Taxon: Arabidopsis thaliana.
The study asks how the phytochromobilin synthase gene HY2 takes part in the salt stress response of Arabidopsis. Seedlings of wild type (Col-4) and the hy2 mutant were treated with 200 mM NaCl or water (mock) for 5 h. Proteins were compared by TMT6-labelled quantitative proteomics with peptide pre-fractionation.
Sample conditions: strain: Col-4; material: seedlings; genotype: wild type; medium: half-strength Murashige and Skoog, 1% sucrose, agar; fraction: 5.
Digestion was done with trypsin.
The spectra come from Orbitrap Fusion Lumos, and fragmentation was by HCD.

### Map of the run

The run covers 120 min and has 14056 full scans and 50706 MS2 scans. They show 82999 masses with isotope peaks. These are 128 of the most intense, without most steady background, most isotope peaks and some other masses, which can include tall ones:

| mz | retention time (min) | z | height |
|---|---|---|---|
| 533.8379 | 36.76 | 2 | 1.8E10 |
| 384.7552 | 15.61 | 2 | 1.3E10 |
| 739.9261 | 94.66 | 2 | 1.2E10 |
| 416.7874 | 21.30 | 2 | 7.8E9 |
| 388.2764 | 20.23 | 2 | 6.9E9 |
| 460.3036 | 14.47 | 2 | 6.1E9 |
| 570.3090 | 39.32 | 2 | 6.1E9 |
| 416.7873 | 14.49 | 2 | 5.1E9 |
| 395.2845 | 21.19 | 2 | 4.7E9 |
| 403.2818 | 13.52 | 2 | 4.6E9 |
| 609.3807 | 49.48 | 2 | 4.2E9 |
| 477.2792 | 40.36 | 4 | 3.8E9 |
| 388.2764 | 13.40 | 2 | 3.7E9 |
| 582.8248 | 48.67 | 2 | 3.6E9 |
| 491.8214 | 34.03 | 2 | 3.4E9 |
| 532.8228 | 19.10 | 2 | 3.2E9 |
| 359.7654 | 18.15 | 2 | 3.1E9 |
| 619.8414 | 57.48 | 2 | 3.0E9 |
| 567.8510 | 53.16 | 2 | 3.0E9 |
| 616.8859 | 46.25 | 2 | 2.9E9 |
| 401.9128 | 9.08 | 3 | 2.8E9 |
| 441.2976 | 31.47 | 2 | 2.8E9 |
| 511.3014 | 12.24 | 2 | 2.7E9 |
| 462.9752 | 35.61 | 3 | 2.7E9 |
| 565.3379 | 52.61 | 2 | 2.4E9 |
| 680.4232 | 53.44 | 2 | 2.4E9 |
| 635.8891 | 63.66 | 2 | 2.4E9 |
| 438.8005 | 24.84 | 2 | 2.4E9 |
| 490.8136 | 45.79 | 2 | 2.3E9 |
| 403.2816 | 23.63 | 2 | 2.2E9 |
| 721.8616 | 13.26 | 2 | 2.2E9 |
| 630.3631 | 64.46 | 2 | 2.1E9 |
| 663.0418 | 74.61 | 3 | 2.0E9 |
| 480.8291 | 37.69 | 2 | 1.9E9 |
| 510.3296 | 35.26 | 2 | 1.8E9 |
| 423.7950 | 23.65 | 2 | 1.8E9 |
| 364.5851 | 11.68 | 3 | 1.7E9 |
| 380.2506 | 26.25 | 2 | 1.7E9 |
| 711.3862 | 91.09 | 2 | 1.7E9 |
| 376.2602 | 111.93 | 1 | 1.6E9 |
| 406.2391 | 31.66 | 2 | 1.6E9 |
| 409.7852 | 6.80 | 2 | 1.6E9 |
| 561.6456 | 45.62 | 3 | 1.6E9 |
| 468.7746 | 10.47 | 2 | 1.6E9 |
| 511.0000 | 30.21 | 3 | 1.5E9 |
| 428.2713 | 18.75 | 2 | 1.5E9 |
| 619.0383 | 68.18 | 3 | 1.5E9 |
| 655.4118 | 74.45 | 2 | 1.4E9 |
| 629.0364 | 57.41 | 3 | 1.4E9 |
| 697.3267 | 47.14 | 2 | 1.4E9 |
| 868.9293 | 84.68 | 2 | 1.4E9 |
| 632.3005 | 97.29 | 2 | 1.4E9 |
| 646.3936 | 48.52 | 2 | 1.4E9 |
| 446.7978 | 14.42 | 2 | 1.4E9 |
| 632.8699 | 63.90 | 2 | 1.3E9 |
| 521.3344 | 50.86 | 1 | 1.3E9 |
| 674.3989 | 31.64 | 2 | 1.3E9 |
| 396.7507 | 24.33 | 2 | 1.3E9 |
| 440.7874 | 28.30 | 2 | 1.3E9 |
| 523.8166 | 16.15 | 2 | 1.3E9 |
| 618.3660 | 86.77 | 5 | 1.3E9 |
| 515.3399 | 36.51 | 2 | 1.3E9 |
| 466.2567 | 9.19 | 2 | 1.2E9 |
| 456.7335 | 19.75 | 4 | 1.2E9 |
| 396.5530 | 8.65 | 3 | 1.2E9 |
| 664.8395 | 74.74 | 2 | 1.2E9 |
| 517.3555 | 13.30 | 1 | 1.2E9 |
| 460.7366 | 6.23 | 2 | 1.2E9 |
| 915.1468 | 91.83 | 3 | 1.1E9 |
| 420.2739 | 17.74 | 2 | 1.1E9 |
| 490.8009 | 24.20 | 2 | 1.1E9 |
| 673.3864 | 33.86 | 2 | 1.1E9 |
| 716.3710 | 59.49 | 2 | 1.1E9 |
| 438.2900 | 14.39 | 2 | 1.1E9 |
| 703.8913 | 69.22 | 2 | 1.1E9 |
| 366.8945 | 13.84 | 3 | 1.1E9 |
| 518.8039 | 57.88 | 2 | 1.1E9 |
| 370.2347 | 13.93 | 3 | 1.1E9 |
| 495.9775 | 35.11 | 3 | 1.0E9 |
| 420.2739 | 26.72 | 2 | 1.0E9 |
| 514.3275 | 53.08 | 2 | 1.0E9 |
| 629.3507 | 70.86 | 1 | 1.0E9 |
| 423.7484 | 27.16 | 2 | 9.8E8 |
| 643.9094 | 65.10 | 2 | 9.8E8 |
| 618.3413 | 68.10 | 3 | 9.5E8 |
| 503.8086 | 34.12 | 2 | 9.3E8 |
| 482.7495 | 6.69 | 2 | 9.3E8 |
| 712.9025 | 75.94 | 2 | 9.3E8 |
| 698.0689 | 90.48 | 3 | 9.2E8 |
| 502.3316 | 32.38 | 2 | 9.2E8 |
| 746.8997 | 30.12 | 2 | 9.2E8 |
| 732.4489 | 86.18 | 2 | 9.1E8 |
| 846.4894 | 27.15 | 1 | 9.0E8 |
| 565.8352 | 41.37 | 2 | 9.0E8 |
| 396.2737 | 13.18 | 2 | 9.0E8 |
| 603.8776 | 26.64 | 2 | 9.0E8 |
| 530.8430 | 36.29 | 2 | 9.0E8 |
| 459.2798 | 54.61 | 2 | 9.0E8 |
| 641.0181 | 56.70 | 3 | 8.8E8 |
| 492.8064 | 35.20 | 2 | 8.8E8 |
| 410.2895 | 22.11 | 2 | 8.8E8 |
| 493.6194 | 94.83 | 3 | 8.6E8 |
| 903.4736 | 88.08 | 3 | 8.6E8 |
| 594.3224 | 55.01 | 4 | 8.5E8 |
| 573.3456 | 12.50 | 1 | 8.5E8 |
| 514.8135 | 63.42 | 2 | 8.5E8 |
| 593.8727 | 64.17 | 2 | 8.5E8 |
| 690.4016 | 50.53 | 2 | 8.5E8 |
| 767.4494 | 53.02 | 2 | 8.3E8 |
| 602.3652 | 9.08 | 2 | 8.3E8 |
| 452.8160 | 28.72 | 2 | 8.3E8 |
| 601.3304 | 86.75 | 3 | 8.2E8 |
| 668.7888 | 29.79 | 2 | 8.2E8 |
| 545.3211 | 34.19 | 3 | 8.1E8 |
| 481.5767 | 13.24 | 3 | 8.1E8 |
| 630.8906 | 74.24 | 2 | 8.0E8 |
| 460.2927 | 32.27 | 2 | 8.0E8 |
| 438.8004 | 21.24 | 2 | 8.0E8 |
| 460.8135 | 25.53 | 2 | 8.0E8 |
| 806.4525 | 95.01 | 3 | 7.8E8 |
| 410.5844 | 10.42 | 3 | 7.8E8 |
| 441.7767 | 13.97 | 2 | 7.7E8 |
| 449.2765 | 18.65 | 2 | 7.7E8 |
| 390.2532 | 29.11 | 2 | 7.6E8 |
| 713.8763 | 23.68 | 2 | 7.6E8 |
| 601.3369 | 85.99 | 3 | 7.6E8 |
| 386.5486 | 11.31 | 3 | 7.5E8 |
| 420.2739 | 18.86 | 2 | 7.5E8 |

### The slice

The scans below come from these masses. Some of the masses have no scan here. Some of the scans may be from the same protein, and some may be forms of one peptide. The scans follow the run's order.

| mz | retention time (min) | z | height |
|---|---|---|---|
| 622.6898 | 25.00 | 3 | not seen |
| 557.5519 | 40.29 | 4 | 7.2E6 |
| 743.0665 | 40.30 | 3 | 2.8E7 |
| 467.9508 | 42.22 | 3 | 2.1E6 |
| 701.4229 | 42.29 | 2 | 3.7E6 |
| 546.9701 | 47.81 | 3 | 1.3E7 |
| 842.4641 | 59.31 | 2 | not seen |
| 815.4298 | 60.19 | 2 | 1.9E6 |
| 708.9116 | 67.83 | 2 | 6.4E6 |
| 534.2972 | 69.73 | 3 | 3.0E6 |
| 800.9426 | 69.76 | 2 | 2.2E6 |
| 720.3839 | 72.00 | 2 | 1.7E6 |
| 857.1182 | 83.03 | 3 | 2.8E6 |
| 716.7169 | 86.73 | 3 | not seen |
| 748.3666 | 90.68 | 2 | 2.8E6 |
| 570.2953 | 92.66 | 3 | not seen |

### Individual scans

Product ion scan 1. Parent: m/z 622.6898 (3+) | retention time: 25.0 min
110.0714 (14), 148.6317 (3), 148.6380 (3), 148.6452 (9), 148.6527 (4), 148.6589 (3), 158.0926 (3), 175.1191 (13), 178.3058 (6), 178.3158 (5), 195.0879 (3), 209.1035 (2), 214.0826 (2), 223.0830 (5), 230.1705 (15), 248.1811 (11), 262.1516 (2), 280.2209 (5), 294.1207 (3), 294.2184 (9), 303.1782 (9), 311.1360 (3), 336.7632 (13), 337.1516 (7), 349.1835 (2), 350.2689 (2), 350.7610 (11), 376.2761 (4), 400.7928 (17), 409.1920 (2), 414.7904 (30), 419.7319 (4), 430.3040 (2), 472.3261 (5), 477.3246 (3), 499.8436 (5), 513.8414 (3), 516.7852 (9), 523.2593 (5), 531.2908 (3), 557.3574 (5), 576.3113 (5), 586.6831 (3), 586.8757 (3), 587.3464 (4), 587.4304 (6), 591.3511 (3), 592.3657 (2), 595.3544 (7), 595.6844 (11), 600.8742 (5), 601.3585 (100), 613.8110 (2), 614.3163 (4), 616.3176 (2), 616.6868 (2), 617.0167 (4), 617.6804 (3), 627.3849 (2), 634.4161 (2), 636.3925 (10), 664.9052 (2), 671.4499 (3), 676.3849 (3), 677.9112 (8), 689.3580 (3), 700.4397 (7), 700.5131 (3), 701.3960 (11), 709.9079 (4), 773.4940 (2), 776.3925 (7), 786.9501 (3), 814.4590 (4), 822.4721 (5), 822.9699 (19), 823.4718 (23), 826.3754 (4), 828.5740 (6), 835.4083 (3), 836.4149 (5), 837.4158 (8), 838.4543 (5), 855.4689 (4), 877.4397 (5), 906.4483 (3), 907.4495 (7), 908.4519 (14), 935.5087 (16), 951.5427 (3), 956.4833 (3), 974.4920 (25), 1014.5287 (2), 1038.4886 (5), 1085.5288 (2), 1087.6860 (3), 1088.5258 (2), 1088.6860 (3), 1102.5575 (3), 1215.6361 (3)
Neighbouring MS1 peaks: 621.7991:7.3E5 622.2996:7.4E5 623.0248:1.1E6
Matched peaks: 601.3585 (parent-CH4SO(3+)); 414.7904 (b3(2+)); 974.4920 (y10-CH4SO); 230.1705 (cleaved tag); 175.1191 (y1); 701.3960 (b9-NH3(2+)); 350.7610 (b2(2+)); 636.3925 (b8(2+)); 294.2184 (b1(2+)); 776.3925 (y8-CH4SO); 828.5740 (b3); 587.4304 (b1); 600.8742 (b7(2+)); 557.3574 (b6(2+)); 1038.4886 (y10); 877.4397 (y9-CH4SO); 617.0167 (parent-NH3(3+)); 709.9079 (b9(2+)); 1215.6361 (y12-CH4SO); 531.2908 (y5-CH4SO); 700.5131 (b2); 158.0926 (y1-NH3); 689.3580 (y7-CH4SO); 1102.5575 (y11-CH4SO); 513.8414 (b5(2+)); 627.3849 (b8-H2O(2+)); 349.1835 (y3); 592.3657 (b7-NH3(2+)); 262.1516 (y2); 616.6868 (parent-H2O(3+))
Top hit: (tmt)-K(tmt)IQPTSSAM(ox)VSSR
Match probability: 99%
Next best: n/a

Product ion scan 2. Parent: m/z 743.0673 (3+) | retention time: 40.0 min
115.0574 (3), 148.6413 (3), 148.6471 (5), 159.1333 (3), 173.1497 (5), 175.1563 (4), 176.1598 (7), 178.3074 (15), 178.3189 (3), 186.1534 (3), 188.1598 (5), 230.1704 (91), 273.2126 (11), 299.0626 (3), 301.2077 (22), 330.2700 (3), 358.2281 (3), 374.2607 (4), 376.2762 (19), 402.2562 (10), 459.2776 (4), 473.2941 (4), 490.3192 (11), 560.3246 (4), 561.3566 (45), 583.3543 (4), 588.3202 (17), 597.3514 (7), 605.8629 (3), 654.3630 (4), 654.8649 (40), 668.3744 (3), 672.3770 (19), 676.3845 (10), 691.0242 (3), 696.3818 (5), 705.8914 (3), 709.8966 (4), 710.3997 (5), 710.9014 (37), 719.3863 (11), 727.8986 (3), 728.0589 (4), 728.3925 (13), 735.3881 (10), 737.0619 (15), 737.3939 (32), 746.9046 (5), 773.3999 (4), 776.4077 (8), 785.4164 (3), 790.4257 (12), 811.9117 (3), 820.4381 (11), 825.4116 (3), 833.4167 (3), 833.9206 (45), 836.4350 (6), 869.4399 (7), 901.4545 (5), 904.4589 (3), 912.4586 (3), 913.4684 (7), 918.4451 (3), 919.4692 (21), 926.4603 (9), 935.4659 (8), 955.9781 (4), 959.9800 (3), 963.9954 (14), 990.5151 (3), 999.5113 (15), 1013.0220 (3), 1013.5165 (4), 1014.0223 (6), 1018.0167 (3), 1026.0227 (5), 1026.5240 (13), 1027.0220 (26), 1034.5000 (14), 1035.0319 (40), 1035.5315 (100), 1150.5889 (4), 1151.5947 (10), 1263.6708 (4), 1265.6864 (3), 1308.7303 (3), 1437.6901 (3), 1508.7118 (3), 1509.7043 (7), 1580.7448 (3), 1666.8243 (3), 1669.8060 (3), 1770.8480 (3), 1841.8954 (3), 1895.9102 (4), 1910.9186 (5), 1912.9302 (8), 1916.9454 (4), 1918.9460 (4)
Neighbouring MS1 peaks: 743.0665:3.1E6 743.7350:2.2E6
Matched peaks: 230.1704 (cleaved tag); 561.3566 (y3); 833.9206 (b11(2+)); 654.8649 (b8(2+)); 737.3939 (parent-NH3(3+)); 301.2077 (b1); 919.4692 (y6); 376.2762 (y1); 588.3202 (b4); 737.0619 (parent-H2O(3+)); 1034.5000 (y7); 963.9954 (y13(2+)); 790.4257 (y5); 490.3192 (y2); 820.4381 (y10(2+)); 273.2126 (a1); 719.3863 (b9(2+)); 735.3881 (b5); 402.2562 (b2); 676.3845 (y4); 926.4603 (b13(2+)); 776.4077 (b10(2+)); 913.4684 (y12(2+)); 597.3514 (b7(2+)); 869.4399 (b12(2+)); 836.4350 (b6); 696.3818 (y8(2+)); 746.9046 (y9(2+)); 901.4545 (y6-H2O); 459.2776 (b3); 560.3246 (a4); 773.3999 (y5-NH3); 374.2607 (a2); 473.2941 (y2-NH3); 825.4116 (b11-NH3(2+)); 904.4589 (y12-H2O(2+)); 1308.7303 (b8); 1666.8243 (b11)
Top hit: (tmt)-ATGEFTK(tmt)DENDANK(tmt)
Match probability: 99%
Next best: n/a

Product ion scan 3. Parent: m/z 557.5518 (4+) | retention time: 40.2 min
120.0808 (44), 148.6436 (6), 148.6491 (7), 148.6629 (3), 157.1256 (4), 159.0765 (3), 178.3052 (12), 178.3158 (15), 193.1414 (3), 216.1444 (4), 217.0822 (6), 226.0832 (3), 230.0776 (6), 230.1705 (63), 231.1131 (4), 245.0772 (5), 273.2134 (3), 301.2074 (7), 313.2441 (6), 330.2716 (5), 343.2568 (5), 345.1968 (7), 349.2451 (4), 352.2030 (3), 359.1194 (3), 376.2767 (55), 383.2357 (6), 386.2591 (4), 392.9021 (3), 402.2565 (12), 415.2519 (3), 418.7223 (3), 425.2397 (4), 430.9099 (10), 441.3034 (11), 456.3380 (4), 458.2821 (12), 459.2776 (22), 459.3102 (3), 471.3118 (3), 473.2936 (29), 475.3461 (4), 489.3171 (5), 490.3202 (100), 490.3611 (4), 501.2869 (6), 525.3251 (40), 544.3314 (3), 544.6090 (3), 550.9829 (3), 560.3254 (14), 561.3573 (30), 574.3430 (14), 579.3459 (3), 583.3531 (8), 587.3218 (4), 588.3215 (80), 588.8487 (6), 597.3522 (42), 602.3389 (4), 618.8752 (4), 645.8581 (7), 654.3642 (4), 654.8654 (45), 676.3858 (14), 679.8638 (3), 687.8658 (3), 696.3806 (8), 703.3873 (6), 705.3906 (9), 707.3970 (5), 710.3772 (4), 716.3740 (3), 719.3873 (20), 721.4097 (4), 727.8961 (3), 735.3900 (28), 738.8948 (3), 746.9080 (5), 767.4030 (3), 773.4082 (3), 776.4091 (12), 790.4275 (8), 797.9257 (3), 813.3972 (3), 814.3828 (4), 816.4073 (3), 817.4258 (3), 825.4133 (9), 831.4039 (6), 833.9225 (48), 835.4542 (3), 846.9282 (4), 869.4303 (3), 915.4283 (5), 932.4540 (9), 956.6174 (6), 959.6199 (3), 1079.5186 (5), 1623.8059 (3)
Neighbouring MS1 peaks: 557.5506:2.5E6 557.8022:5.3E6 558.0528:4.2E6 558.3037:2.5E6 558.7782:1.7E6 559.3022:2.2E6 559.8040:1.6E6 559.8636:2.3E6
Same neutral mass as scan 2, at another charge and at about the same time. The peaks in common include scan 2's b11(2+), y1, y2, y3, y4, y5, y8(2+) and y9(2+).
Matched peaks: 490.3202 (y2); 588.3215 (b4); 230.1705 (cleaved tag); 376.2767 (y1); 833.9225 (b11(2+)); 654.8654 (b8(2+)); 120.0808 (imm. F); 597.3522 (b7(2+)); 561.3573 (y3); 473.2936 (y2-NH3); 735.3900 (b5); 459.2776 (b3); 719.3873 (b9(2+)); 676.3858 (y4); 574.3430 (int(TK(tmt)D)); 560.3254 (a4); 402.2565 (b2); 776.4091 (b10(2+)); 825.4133 (b11-NH3(2+)); 696.3806 (y8(2+)); 790.4275 (y5); 645.8581 (b8-H2O(2+)); 301.2074 (b1); 217.0822 (int(DE-CO)); 703.3873 (int(TK(tmt)DE)); 230.0776 (int(ND)); 746.9080 (y9(2+)); 245.0772 (int(DE)); 707.3970 (a5); 721.4097 (int(FTK(tmt)D)); 602.3389 (int(K(tmt)DE)); 710.3772 (b9-H2O(2+)); 773.4082 (y5-NH3); 359.1194 (int(DEN)); 273.2134 (a1); 687.8658 (y8-NH3(2+)); 767.4030 (b10-H2O(2+)); 159.0765 (int(TG)); 544.3314 (y3-NH3)
Top hit: (tmt)-ATGEFTK(tmt)DENDANK(tmt)
Match probability: 99%
Next best: n/a

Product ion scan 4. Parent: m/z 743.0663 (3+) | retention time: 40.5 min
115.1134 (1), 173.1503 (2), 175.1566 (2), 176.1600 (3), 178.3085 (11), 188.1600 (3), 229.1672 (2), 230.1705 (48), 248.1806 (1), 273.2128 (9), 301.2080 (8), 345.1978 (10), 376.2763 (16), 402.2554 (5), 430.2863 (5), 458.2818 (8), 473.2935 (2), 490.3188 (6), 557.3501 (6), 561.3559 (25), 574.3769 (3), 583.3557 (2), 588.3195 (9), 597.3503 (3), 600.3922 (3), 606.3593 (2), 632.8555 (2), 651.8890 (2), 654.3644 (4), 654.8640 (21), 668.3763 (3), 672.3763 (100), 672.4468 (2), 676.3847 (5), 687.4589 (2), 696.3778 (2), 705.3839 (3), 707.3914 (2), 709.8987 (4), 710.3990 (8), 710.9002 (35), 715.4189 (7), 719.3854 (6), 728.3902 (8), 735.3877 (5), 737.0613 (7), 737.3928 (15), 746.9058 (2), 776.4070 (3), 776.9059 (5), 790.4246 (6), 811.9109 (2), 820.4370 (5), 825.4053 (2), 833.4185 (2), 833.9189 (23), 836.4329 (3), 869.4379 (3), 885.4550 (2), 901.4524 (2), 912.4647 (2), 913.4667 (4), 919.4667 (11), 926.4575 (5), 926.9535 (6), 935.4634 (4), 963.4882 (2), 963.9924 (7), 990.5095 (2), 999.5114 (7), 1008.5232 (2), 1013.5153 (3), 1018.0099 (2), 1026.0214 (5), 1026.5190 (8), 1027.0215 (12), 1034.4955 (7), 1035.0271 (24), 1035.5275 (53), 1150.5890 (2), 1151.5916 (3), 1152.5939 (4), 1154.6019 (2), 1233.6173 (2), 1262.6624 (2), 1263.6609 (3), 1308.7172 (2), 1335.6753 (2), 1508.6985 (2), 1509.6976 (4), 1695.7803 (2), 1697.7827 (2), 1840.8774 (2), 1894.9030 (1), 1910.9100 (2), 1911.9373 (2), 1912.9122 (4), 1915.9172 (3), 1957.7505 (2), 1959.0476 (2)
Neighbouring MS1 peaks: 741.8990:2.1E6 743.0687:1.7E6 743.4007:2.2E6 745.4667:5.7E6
Same neutral mass as scan 3, in a different charge state and at about the same time. Recurring here: scan 3's b11(2+), y1, y2, y3, y4, y5, y8(2+) and y9(2+).
Matched peaks: 230.1705 (cleaved tag); 561.3559 (y3); 833.9189 (b11(2+)); 654.8640 (b8(2+)); 376.2763 (y1); 737.3928 (parent-NH3(3+)); 919.4667 (y6); 588.3195 (b4); 273.2128 (a1); 301.2080 (b1); 1034.4955 (y7); 737.0613 (parent-H2O(3+)); 963.9924 (y13(2+)); 719.3854 (b9(2+)); 926.9535 (b13(2+) isotope); 790.4246 (y5); 490.3188 (y2); 735.3877 (b5); 402.2554 (b2); 676.3847 (y4); 820.4370 (y10(2+)); 776.9059 (b10(2+) isotope); 926.4575 (b13(2+)); 913.4667 (y12(2+)); 776.4070 (b10(2+)); 597.3503 (b7(2+)); 869.4379 (b12(2+)); 836.4329 (b6); 696.3778 (y8(2+)); 901.4524 (y6-H2O); 707.3914 (a5); 746.9058 (y9(2+)); 473.2935 (y2-NH3); 1308.7172 (b8); 825.4053 (b11-NH3(2+))
Top hit: (tmt)-ATGEFTK(tmt)DENDANK(tmt)
Match probability: 99%
Next best: n/a

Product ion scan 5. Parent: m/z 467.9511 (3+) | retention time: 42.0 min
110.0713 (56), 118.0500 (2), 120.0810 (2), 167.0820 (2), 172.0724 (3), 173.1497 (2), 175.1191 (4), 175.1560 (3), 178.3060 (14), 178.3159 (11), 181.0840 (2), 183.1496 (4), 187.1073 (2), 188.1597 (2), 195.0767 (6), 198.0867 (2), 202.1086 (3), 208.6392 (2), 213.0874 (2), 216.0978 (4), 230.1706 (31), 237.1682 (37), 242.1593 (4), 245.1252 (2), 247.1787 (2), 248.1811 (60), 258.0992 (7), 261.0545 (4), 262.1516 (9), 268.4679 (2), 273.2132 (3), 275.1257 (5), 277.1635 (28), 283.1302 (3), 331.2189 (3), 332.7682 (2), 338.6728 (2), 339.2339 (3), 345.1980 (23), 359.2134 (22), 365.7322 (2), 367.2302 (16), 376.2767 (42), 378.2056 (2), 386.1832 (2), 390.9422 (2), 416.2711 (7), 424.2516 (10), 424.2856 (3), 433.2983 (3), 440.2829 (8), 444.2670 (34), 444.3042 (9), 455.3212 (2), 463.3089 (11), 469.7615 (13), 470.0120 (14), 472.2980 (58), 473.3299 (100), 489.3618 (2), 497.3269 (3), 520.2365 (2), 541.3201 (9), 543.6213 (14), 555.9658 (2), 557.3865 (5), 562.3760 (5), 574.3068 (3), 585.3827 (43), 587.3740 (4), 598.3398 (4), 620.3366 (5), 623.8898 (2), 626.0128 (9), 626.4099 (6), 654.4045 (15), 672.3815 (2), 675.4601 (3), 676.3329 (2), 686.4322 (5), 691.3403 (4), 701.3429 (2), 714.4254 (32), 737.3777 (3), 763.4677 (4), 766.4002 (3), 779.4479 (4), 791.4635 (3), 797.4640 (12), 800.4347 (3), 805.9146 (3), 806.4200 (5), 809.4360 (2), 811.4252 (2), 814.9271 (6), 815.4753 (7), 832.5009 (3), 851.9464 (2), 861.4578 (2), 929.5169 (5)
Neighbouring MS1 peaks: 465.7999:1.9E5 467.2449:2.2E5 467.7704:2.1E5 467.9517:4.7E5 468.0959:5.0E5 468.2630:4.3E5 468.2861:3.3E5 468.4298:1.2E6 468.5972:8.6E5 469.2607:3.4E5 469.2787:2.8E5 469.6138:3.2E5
Matched peaks: 473.3299 (y2); 472.2980 (b2); 585.3827 (b3); 376.2767 (y1); 237.1682 (y2(2+)); 714.4254 (b4); 230.1706 (cleaved tag); 359.2134 (b1); 797.4640 (b5-H2O); 444.3042 (a2); 815.4753 (b5); 929.5169 (b6); 686.4322 (a4); 557.3865 (a3); 587.3740 (y3); 800.4347 (y5-NH3); 331.2189 (a1); 455.3212 (y2-H2O)
Top hit: (tmt)-EIIETNPK(tmt)
Match probability: 99%
Next best: n/a

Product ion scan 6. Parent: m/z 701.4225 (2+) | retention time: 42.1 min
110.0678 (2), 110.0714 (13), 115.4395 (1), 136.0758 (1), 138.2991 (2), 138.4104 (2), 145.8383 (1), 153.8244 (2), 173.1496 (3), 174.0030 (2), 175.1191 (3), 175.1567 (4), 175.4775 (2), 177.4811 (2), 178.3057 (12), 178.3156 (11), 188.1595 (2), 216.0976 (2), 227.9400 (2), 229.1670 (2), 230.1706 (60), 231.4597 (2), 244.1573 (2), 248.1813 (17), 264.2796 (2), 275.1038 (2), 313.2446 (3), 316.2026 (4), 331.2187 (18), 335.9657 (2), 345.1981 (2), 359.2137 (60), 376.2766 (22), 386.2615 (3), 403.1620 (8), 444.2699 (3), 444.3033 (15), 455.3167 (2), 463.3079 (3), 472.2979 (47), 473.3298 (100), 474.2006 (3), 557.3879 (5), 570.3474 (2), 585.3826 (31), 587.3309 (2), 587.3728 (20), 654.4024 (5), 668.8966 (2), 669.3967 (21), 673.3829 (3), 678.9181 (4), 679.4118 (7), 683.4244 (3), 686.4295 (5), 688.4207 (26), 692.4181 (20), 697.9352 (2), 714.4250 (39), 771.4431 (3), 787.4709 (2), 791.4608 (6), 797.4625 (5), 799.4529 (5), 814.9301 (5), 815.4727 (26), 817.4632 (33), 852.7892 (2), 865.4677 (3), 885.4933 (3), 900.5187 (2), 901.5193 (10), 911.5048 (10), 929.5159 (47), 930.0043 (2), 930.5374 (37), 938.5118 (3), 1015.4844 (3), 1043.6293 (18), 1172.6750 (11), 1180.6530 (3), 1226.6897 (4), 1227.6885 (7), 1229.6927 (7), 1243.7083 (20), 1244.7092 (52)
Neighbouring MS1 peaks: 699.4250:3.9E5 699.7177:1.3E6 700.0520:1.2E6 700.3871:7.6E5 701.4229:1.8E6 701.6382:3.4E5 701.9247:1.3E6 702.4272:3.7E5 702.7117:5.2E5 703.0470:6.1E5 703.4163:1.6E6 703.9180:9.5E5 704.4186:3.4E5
Same neutral mass as scan 5, in a different charge state and at about the same time. Recurring here: that scan's b2, b3, b4, b5, b6, y1, y2 and y3.
Matched peaks: 473.3298 (y2); 359.2137 (b1); 230.1706 (cleaved tag); 472.2979 (b2); 929.5159 (b6); 714.4250 (b4); 817.4632 (y5); 585.3826 (b3); 688.4207 (y4); 815.4727 (b5); 376.2766 (y1); 587.3728 (y3); 692.4181 (parent-H2O(2+)); 1043.6293 (y7); 331.2187 (a1); 444.3033 (a2); 911.5048 (b6-H2O); 901.5193 (a6); 797.4625 (b5-H2O); 686.4295 (a4); 799.4529 (y5-H2O); 557.3879 (a3); 570.3474 (y3-NH3); 455.3167 (y2-H2O); 216.0976 (int(TN))
Top hit: (tmt)-EIIETNPK(tmt)
Match probability: 99%
Next best: n/a

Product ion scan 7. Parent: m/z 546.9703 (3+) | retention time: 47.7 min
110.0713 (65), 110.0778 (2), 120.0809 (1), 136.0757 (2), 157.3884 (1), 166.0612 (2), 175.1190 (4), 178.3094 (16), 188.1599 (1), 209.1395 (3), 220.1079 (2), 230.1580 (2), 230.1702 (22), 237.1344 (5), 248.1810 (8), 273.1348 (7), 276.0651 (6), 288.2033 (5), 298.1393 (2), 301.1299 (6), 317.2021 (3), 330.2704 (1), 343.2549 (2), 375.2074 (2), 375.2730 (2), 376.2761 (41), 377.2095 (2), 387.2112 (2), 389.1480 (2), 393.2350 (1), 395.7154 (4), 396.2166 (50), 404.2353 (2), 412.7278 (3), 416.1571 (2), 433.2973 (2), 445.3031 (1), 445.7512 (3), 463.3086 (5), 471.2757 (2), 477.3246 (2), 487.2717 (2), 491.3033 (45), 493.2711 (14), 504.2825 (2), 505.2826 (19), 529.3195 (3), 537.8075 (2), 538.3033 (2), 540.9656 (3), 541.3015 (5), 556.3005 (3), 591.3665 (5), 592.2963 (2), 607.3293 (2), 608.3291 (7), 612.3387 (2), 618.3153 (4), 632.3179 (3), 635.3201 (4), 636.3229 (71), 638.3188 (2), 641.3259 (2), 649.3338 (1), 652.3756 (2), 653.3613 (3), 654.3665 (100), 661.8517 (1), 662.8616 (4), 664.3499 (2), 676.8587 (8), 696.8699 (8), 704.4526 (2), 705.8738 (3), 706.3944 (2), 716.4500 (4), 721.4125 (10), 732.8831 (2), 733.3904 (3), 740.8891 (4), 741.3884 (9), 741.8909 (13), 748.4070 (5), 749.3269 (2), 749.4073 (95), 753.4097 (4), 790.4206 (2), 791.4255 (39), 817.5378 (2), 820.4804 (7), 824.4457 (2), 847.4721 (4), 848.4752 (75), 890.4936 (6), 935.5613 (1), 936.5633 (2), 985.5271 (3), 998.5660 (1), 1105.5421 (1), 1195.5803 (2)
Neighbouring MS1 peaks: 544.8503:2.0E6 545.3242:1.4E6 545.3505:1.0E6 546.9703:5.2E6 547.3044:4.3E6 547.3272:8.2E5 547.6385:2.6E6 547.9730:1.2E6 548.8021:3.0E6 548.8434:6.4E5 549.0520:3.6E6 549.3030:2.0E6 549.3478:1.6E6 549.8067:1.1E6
Matched peaks: 654.3665 (y3); 749.4073 (b5); 848.4752 (b6); 636.3229 (b4); 110.0713 (imm. H); 396.2166 (y4(2+)); 491.3033 (y2); 376.2761 (y1); 791.4255 (y4); 230.1702 (cleaved tag); 505.2826 (b3); 493.2711 (b7(2+)); 721.4125 (a5); 820.4804 (a6); 273.1348 (int(HY-CO)); 608.3291 (a4); 301.1299 (int(HY)); 890.4936 (y5); 541.3015 (parent-H2O(3+) isotope); 237.1344 (int(VH)); 618.3153 (b4-H2O); 540.9656 (parent-H2O(3+)); 632.3179 (b9(2+)); 985.5271 (b7); 209.1395 (int(VH-CO)); 445.7512 (y5(2+)); 317.2021 (b1); 136.0757 (imm. Y); 487.2717 (b3-H2O); 416.1571 (int(HYD)); 387.2112 (y4-H2O(2+)); 404.2353 (b2); 661.8517 (y9(2+))
Top hit: (tmt)-SSTMLVHYDK(tmt)
Match probability: 99%
Next best: n/a

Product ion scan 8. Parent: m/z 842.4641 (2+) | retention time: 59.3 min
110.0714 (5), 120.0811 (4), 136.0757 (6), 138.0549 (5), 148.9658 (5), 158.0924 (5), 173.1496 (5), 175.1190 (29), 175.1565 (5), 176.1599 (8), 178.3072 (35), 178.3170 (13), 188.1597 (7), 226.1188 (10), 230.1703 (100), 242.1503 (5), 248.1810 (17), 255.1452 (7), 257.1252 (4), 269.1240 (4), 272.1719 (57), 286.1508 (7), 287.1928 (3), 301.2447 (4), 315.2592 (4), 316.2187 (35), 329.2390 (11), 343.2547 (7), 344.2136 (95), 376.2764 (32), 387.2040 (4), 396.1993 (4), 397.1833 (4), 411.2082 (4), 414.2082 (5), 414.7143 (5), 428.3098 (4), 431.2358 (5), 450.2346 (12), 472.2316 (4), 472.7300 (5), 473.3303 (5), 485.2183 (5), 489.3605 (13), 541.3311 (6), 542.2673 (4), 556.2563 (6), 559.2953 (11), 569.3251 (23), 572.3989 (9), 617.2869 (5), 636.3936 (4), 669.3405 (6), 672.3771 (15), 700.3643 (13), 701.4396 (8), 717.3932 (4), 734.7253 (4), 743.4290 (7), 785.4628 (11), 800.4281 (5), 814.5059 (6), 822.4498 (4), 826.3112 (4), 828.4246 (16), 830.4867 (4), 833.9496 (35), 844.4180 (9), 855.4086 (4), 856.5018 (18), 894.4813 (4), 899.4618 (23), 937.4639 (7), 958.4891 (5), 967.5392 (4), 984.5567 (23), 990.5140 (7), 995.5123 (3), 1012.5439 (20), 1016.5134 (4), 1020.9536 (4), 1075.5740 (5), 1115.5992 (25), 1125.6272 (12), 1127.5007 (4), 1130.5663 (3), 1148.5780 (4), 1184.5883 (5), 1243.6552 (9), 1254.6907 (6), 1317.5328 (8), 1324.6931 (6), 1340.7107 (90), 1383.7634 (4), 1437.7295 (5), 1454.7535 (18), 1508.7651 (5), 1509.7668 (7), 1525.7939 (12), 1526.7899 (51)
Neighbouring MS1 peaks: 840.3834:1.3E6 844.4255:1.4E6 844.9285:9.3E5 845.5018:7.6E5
Matched peaks: 230.1703 (cleaved tag); 344.2136 (b1); 1340.7107 (y11); 316.2187 (a1); 833.9496 (parent-NH3(2+)); 175.1190 (y1); 1115.5992 (y9); 899.4618 (b6); 569.3251 (b3); 984.5567 (y8); 1012.5439 (b7); 856.5018 (y7); 828.4246 (b5); 672.3771 (y5); 700.3643 (b4); 1125.6272 (b8); 559.2953 (y4); 785.4628 (y6); 226.1188 (int(PQ)); 1243.6552 (y10); 286.1508 (y2-NH3); 556.2563 (int(PQMQA)); 669.3405 (int(PQMQAL)); 541.3311 (a3); 485.2183 (int(PQMQ)); 158.0924 (y1-NH3); 800.4281 (a5); 414.2082 (y3-NH3); 242.1503 (int(LQ)); 431.2358 (y3); 257.1252 (int(QQ)); 542.2673 (y4-NH3); 967.5392 (y8-NH3); 995.5123 (b7-NH3)
Top hit: (tmt)-NPQMQALLQQQR
Match probability: 99%
Next best: n/a

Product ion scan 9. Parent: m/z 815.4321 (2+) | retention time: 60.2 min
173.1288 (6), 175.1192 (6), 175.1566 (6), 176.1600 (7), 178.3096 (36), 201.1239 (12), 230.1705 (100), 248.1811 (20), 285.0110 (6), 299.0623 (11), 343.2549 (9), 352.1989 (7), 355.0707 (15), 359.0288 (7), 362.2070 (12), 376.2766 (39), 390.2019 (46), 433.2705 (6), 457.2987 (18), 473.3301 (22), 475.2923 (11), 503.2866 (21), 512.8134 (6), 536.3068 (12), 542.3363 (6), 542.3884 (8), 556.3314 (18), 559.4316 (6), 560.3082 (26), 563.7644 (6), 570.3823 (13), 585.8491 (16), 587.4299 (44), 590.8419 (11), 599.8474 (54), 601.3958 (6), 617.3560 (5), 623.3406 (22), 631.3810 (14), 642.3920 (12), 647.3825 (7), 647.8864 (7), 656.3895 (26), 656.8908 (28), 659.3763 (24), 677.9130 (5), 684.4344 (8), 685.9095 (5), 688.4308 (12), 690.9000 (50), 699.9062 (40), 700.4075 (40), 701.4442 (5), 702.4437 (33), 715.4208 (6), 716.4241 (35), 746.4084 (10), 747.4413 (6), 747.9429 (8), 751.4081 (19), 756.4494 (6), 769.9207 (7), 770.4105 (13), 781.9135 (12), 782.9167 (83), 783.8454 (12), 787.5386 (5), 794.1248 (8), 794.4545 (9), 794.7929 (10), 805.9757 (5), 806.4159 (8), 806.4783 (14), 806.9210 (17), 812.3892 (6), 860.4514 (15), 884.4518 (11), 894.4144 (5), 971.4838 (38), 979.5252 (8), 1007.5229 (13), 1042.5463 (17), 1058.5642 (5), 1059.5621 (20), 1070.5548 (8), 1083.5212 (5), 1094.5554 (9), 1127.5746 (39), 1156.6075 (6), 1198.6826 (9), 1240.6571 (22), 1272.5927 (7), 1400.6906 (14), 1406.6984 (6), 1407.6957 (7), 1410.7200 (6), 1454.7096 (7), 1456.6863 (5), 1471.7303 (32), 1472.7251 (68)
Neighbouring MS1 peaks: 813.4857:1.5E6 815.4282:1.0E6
Matched peaks: 230.1705 (cleaved tag); 390.2019 (b1); 376.2766 (y1); 1127.5746 (y8); 971.4838 (y6); 560.3082 (b3); 659.3763 (b4); 623.3406 (y3); 1240.6571 (y9); 503.2866 (b2); 806.9210 (parent-NH3(2+)); 860.4514 (b6); 631.3810 (a4); 770.4105 (y4); 1007.5229 (b7); 362.2070 (a1); 536.3068 (y2); 475.2923 (a2); 884.4518 (y5); 746.4084 (b5); 1094.5554 (b8); 979.5252 (a7); 1070.5548 (y7)
Top hit: (tmt)-C(cam)IGVSNFSC(cam)K(tmt)
Match probability: 99%
Next best: n/a

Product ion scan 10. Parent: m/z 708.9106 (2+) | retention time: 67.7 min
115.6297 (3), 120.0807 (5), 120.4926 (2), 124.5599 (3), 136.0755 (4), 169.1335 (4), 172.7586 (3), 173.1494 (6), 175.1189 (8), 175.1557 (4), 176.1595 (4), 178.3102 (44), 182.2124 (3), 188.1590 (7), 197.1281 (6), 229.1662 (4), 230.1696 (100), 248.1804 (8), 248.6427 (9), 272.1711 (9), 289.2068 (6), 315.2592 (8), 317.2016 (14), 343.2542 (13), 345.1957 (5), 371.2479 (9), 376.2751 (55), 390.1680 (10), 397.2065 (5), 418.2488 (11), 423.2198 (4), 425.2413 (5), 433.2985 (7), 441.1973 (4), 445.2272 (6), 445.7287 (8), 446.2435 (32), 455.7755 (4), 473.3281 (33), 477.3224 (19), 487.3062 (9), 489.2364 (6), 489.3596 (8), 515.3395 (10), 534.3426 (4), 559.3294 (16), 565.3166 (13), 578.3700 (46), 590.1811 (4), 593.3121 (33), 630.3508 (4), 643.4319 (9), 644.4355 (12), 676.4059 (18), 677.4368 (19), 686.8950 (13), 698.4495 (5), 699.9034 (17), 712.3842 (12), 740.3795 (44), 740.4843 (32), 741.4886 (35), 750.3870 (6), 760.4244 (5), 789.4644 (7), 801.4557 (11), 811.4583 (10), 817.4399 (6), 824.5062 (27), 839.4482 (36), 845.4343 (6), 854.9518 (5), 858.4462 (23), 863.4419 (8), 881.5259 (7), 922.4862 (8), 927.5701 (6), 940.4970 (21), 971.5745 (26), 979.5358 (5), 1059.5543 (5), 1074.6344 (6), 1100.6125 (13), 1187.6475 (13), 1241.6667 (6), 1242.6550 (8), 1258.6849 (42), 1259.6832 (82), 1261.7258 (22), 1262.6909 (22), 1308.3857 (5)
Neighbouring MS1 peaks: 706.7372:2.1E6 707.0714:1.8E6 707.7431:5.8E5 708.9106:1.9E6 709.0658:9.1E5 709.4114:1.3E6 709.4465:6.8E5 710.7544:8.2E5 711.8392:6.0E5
Matched peaks: 230.1696 (cleaved tag); 376.2751 (y1); 578.3700 (y3); 740.3795 (b4); 839.4482 (b5); 593.3121 (b3); 446.2435 (b2); 824.5062 (y5); 971.5745 (y6); 940.4970 (b6); 477.3224 (y2); 677.4368 (y4); 699.9034 (parent-H2O(2+)); 317.2016 (b1); 1100.6125 (y7); 565.3166 (a3); 712.3842 (a4); 418.2488 (a2); 811.4583 (a5); 922.4862 (b6-H2O); 289.2068 (a1); 120.0807 (imm. F)
Top hit: (tmt)-SEFFVTTK(tmt)
Match probability: 99%
Next best: n/a

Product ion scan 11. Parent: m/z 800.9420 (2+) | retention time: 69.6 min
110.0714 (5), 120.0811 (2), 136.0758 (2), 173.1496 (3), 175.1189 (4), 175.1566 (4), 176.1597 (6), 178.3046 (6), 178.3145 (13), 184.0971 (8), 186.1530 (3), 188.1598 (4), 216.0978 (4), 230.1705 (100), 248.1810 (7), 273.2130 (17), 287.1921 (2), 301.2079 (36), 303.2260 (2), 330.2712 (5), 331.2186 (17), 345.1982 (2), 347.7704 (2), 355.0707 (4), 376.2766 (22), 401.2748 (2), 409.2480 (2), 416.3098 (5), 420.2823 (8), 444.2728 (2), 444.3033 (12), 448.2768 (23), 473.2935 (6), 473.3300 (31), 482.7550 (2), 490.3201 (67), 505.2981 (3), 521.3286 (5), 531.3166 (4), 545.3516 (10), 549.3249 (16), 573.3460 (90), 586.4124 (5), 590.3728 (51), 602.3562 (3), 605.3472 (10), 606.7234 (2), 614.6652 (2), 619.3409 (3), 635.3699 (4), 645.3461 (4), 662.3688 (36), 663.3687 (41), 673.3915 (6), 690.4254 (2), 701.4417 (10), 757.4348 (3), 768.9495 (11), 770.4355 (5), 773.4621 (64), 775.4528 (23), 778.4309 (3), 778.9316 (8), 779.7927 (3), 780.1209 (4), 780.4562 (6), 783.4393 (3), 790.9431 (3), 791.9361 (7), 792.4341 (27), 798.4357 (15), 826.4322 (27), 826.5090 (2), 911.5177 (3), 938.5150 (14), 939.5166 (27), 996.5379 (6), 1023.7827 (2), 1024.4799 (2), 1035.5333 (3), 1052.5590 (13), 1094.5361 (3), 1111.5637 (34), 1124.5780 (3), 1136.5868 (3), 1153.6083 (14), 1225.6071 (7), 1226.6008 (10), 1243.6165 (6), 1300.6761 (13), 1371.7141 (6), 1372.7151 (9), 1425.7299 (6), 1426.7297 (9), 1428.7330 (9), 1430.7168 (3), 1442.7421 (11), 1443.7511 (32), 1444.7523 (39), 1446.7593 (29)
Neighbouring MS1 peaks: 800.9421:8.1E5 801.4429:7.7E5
Matched peaks: 230.1705 (cleaved tag); 490.3201 (y2); 663.3687 (b4); 662.3688 (y4); 301.2079 (b1); 1111.5637 (b8); 792.4341 (parent-NH3(2+)); 826.4322 (b5); 939.5166 (b6); 775.4528 (y5); 448.2768 (b2); 376.2766 (y1); 273.2130 (a1); 549.3249 (b3); 798.4357 (a5); 938.5150 (y6); 1153.6083 (y8); 1300.6761 (y9); 1052.5590 (y7); 605.3472 (y3); 1226.6008 (b9 isotope); 420.2823 (a2); 1225.6071 (b9); 791.9361 (parent-H2O(2+)); 996.5379 (b7); 473.2935 (y2-NH3); 521.3286 (a3); 216.0978 (int(TN)); 531.3166 (b3-H2O); 635.3699 (a4); 1035.5333 (y7-NH3); 1094.5361 (b8-NH3); 1136.5868 (y8-NH3); 911.5177 (a6); 136.0758 (imm. Y); 120.0811 (imm. F)
Top hit: (tmt)-AFTNYLGDNK(tmt)
Match probability: 99%
Next best: n/a

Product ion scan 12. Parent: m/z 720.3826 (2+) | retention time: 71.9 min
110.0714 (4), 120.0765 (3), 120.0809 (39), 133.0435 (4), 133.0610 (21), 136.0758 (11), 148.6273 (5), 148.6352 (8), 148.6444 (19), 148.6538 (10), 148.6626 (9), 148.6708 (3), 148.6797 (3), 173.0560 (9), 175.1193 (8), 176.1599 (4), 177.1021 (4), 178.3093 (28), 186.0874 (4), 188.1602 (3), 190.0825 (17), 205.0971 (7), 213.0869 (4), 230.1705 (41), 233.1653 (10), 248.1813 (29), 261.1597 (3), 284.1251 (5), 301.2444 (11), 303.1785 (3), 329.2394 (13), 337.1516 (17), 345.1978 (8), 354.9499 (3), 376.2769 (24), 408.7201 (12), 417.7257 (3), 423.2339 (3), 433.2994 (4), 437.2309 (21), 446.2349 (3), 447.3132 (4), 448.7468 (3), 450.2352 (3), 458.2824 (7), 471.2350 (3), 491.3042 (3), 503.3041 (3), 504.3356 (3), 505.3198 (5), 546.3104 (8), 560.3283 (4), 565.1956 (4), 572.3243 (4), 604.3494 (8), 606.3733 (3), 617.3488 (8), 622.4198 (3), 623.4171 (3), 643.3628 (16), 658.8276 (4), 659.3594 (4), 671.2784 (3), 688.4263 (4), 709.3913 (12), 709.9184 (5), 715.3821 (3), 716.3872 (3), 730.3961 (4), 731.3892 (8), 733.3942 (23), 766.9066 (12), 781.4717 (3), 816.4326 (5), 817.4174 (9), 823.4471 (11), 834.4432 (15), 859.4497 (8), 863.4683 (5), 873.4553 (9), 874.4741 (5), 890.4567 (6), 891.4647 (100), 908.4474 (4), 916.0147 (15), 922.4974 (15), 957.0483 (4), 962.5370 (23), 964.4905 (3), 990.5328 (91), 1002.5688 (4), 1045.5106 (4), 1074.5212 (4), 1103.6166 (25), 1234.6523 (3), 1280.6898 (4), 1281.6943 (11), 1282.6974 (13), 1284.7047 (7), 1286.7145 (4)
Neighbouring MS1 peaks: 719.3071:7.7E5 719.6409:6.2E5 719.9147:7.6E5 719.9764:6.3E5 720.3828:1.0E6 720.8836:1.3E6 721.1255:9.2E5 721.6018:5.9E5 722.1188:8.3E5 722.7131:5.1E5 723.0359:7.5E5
Matched peaks: 891.4647 (b7); 990.5328 (b8); 230.1705 (cleaved tag); 120.0809 (imm. F); 1103.6166 (b9); 962.5370 (a8); 733.3942 (b5); 133.0610 (y1); 190.0825 (y2); 337.1516 (y3); 834.4432 (b6); 329.2394 (b1); 301.2444 (a1); 873.4553 (b7-H2O); 173.0560 (y2-NH3); 604.3494 (b4); 863.4683 (a7); 816.4326 (b6-H2O); 450.2352 (y4); 715.3821 (b5-H2O); 503.3041 (b3)
Top hit: (tmt)-VSSTETGVIFGN
Match probability: 99%
Next best: n/a

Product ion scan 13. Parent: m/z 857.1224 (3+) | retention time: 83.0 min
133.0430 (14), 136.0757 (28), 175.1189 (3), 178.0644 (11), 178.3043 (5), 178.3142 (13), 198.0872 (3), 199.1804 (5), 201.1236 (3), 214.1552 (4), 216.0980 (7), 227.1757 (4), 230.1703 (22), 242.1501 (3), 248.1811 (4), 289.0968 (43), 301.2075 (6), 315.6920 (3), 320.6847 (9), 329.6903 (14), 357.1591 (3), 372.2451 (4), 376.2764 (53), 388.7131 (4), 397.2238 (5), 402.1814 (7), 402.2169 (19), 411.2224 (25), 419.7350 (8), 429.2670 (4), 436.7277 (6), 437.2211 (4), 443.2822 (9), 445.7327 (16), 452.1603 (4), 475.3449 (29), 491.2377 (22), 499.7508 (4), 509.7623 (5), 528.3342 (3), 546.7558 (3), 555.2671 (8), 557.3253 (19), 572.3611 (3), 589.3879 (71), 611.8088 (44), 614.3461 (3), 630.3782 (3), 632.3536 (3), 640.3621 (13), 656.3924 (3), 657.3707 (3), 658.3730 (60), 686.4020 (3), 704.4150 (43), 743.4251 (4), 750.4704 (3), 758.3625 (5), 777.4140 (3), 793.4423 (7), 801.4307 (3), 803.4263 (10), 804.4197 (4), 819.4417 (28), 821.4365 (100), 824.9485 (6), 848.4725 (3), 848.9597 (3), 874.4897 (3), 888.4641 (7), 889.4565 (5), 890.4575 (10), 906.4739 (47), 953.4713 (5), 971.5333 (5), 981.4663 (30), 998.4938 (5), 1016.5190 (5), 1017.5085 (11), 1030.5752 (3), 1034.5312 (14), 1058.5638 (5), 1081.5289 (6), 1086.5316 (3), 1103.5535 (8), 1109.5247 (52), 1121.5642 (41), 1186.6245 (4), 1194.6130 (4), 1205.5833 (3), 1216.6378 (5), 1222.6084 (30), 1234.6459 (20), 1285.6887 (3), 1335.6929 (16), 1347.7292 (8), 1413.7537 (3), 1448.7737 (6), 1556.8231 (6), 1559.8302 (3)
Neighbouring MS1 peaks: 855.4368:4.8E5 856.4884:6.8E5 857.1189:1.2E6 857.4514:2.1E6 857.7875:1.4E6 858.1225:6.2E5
Matched peaks: 821.4365 (b6); 589.3879 (y3); 658.3730 (b5); 376.2764 (y1); 1109.5247 (b8); 906.4739 (y6); 289.0968 (int(C(cam)Q)); 704.4150 (y4); 1121.5642 (y8); 1222.6084 (b9); 981.4663 (b7); 475.3449 (y2); 819.4417 (y5); 136.0757 (imm. Y); 230.1703 (cleaved tag); 1234.6459 (y9); 557.3253 (b4); 1335.6929 (b10); 133.0430 (imm. C(cam)); 1034.5312 (y7); 640.3621 (b5-H2O); 1017.5085 (y7-NH3); 803.4263 (b6-H2O); 443.2822 (b3); 1103.5535 (y8-H2O); 1347.7292 (y10); 216.0980 (int(NT)); 793.4423 (a6); 402.1814 (int(C(cam)QL)); 888.4641 (y6-H2O); 1081.5289 (a8); 301.2075 (b1); 1448.7737 (b11); 953.4713 (a7); 1216.6378 (y9-H2O); 998.4938 (y15-NH3(2+)); 1016.5190 (y7-H2O); 199.1804 (int(LL-CO)); 227.1757 (int(LL)); 1194.6130 (a9); 372.2451 (b2); 214.1552 (int(QL-CO)); 452.1603 (int(YC(cam)Q)); 630.3782 (a5); 1205.5833 (b9-NH3); 198.0872 (int(NT-H2O)); 801.4307 (y5-H2O); 242.1501 (int(QL)); 572.3611 (y3-NH3); 201.1236 (int(LS)); 686.4020 (y4-H2O)
Top hit: (tmt)-AAANTYC(cam)QLLLSQSDN(deam)NVK(tmt)
Match probability: 90%
Next best: n/a

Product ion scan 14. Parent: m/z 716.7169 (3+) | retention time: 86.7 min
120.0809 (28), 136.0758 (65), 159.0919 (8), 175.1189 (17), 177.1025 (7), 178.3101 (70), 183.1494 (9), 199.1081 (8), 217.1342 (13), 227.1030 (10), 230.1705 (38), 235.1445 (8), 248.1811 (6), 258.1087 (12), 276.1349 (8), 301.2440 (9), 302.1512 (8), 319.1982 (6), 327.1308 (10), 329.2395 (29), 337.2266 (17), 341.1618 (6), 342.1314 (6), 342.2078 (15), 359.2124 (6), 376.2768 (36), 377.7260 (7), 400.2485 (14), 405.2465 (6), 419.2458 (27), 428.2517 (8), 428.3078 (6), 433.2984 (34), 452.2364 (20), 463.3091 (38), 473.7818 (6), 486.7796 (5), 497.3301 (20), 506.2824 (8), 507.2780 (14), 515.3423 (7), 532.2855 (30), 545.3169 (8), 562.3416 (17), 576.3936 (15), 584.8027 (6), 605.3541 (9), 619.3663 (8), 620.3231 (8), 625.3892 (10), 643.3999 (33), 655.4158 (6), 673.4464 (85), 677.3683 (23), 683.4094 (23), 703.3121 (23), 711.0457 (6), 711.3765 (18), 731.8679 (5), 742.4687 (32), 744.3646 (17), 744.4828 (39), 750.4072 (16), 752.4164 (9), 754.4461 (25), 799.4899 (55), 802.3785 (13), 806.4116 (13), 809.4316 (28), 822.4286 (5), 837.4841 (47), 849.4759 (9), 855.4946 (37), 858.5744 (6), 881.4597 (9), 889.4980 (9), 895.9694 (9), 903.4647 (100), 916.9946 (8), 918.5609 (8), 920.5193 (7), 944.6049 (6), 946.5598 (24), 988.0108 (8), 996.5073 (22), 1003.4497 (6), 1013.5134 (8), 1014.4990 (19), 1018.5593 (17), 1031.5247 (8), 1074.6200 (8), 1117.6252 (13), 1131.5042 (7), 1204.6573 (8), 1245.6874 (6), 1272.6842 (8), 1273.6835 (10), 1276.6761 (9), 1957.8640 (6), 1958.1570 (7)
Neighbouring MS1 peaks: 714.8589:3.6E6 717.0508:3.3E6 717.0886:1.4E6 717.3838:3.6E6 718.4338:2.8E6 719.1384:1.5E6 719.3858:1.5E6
Matched peaks: 903.4647 (y6); 136.0758 (imm. Y); 837.4841 (b6-H2O); 230.1705 (cleaved tag); 855.4946 (b6); 376.2768 (y1); 433.2984 (y2); 329.2395 (b1); 754.4461 (b5); 677.3683 (y4); 683.4094 (b4); 497.3301 (b3); 452.2364 (y6(2+)); 1014.4990 (y7-NH3); 1018.5593 (b7); 562.3416 (y3); 1117.6252 (b8); 806.4116 (y5); 301.2440 (a1); 545.3169 (y3-NH3); 159.0919 (imm. W); 1013.5134 (y7-H2O); 1031.5247 (y7); 342.1314 (int(PED)); 655.4158 (a4); 711.0457 (parent-NH3(3+)); 1245.6874 (b9)
Top hit: (tmt)-VPAWATYVQPEDEGK(tmt)
Match probability: 99%
Next best: n/a
Likely also present: (tmt)-VVSQVGFQESIAPLSK(tmt), charge 3, m/z 716.42; its peaks: 428.3078 (b2); 463.3091 (y2); 515.3423 (b3); 576.3936 (y3); 643.3999 (b4); 673.4464 (y4); 742.4687 (b5); 744.4828 (y5); 799.4899 (b6); 944.6049 (y7); 946.5598 (b7); 1074.6200 (b8)

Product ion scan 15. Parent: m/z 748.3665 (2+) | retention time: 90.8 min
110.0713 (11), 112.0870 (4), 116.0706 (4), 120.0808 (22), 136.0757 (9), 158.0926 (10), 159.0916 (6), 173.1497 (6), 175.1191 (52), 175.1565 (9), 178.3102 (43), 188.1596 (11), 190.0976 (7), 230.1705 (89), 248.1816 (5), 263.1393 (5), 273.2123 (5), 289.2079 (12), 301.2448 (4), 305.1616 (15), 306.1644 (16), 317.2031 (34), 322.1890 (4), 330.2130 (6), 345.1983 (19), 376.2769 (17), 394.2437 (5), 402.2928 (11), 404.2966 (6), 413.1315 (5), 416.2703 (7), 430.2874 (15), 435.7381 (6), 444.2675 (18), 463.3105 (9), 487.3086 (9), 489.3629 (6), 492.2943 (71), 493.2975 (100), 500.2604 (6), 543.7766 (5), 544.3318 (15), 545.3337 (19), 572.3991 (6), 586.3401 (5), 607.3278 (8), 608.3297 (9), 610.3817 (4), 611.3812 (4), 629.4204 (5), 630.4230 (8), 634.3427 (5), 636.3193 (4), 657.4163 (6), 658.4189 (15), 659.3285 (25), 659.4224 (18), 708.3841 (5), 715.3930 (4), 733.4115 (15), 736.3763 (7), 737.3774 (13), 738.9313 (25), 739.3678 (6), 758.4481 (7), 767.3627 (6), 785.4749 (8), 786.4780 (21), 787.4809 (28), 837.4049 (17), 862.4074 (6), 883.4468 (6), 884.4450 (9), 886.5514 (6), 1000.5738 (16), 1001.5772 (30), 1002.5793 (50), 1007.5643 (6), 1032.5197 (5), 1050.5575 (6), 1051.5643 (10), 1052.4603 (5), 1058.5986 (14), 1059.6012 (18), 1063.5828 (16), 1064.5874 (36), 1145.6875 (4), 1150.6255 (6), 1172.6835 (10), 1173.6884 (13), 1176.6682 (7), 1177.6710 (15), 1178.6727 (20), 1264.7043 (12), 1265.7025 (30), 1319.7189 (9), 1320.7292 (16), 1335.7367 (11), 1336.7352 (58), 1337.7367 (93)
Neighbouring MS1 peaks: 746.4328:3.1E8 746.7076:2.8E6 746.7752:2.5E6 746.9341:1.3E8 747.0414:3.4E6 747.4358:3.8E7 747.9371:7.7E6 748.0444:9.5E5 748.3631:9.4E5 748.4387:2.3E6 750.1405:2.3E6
Matched peaks: -
Top hit: none found

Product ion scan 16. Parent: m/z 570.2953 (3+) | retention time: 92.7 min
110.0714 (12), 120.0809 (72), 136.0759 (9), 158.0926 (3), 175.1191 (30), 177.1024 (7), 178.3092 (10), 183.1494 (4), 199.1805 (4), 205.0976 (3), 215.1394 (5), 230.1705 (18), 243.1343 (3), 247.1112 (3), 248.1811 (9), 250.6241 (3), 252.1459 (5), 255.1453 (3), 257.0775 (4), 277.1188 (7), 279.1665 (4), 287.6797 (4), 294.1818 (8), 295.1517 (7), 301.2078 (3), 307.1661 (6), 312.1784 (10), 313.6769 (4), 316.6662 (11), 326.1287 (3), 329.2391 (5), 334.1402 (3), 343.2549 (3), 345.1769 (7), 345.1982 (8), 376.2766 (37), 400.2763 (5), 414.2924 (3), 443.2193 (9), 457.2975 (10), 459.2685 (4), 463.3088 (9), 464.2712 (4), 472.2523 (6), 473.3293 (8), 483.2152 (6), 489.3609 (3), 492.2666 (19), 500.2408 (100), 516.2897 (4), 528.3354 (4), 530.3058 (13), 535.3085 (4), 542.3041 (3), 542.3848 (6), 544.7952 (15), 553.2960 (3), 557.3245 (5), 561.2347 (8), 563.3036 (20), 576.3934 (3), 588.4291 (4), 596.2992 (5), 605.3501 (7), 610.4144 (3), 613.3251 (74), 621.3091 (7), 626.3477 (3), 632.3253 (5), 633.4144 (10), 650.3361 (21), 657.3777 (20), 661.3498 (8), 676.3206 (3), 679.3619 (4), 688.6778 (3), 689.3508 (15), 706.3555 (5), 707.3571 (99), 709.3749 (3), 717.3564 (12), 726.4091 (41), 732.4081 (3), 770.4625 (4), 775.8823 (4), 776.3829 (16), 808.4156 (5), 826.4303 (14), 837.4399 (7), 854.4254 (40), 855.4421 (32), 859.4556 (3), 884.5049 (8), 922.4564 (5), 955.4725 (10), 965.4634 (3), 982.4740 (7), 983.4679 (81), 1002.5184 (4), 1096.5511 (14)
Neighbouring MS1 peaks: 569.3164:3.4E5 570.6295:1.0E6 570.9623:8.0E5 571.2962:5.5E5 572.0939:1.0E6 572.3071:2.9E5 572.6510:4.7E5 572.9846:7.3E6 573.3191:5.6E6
Matched peaks: 500.2408 (y4); 707.3571 (b5); 983.4679 (b7); 613.3251 (y5); 120.0809 (imm. F); 726.4091 (y6); 854.4254 (b6); 175.1191 (y1); 650.3361 (b4); 563.3036 (b3); 492.2666 (b2); 230.1705 (cleaved tag); 689.3508 (b5-H2O); 1096.5511 (b8); 826.4303 (a6); 110.0714 (imm. H); 955.4725 (a7); 312.1784 (y2); 443.2193 (y3); 345.1982 (b1); 277.1188 (int(FE)); 837.4399 (y7-H2O); 177.1024 (int(GF-CO)); 295.1517 (y2-NH3); 483.2152 (y4-NH3); 307.1661 (y5(2+)); 632.3253 (b4-H2O); 215.1394 (int(EL-CO)); 596.2992 (y5-NH3); 464.2712 (a2); 1002.5184 (y8); 535.3085 (a3); 679.3619 (a5); 205.0976 (int(GF)); 250.6241 (y4(2+)); 326.1287 (int(GMH)); 334.1402 (int(GFE)); 158.0926 (y1-NH3); 965.4634 (b7-H2O); 243.1343 (int(EL))
Top hit: (tmt)-DFASGFELLGMHR
Match probability: 99%
Next best: n/a

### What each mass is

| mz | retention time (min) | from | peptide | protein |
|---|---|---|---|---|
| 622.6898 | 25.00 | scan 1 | (tmt)-K(tmt)IQPTSSAM(ox)VSSR | At4g31480 (or a close relative) |
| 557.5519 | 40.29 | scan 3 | (tmt)-ATGEFTK(tmt)DENDANK(tmt) | At4g31480 (or a close relative) |
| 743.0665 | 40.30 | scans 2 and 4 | (tmt)-ATGEFTK(tmt)DENDANK(tmt) | At4g31480 (or a close relative) |
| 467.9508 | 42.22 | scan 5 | (tmt)-EIIETNPK(tmt) | At4g31480 (or a close relative) |
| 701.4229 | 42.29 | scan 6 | (tmt)-EIIETNPK(tmt) | At4g31480 (or a close relative) |
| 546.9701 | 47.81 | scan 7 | (tmt)-SSTMLVHYDK(tmt) | At4g31480 (or a close relative) |
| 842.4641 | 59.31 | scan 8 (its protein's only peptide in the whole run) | (tmt)-NPQMQALLQQQR | SLK1 (or a close relative) (rests on one peptide) |
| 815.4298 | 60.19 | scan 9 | (tmt)-C(cam)IGVSNFSC(cam)K(tmt) | NADP-dependent oxidoreductase domain-containing protein (A0A654EL92) |
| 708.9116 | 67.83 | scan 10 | (tmt)-SEFFVTTK(tmt) | NADP-dependent oxidoreductase domain-containing protein (A0A654EL92) |
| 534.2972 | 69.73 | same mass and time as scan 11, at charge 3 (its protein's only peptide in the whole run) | (tmt)-AFTNYLGDNK(tmt) | SFGH (rests on one peptide) |
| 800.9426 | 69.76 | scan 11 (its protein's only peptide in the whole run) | (tmt)-AFTNYLGDNK(tmt) | SFGH (rests on one peptide) |
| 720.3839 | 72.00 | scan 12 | (tmt)-VSSTETGVIFGN | At4g31480 (or a close relative) |
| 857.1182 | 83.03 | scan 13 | (tmt)-AAANTYC(cam)QLLLSQSDN(deam)NVK(tmt) | At4g31480 (or a close relative) |
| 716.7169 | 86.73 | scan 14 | (tmt)-VPAWATYVQPEDEGK(tmt) | SBE3 |
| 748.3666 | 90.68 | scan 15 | not assigned | - |
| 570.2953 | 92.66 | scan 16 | (tmt)-DFASGFELLGMHR | SBE3 |

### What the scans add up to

- Scans 1, 2, 3, 4, 5, 6, 7, 12 and 13: 6 peptides of Coatomer subunit beta-1 (At4g31480, Q9SV21). These scans cover residues 4-13, 278-296, 421-428, 498-510, 700-713 and 792-803 of its 948 residues. Each could also come from a close relative.
- Scans 9 and 10: 2 peptides of NADP-dependent oxidoreductase domain-containing protein (At1g59960, A0A654EL92). These scans cover residues 83-90 and 165-174 of its 326 residues.
- Scans 14 and 16: 2 peptides of 1,4-alpha-glucan-branching enzyme 3, chloroplastic/amyloplastic (SBE3, D2WL32). These scans cover residues 112-124 and 356-370 of its 899 residues.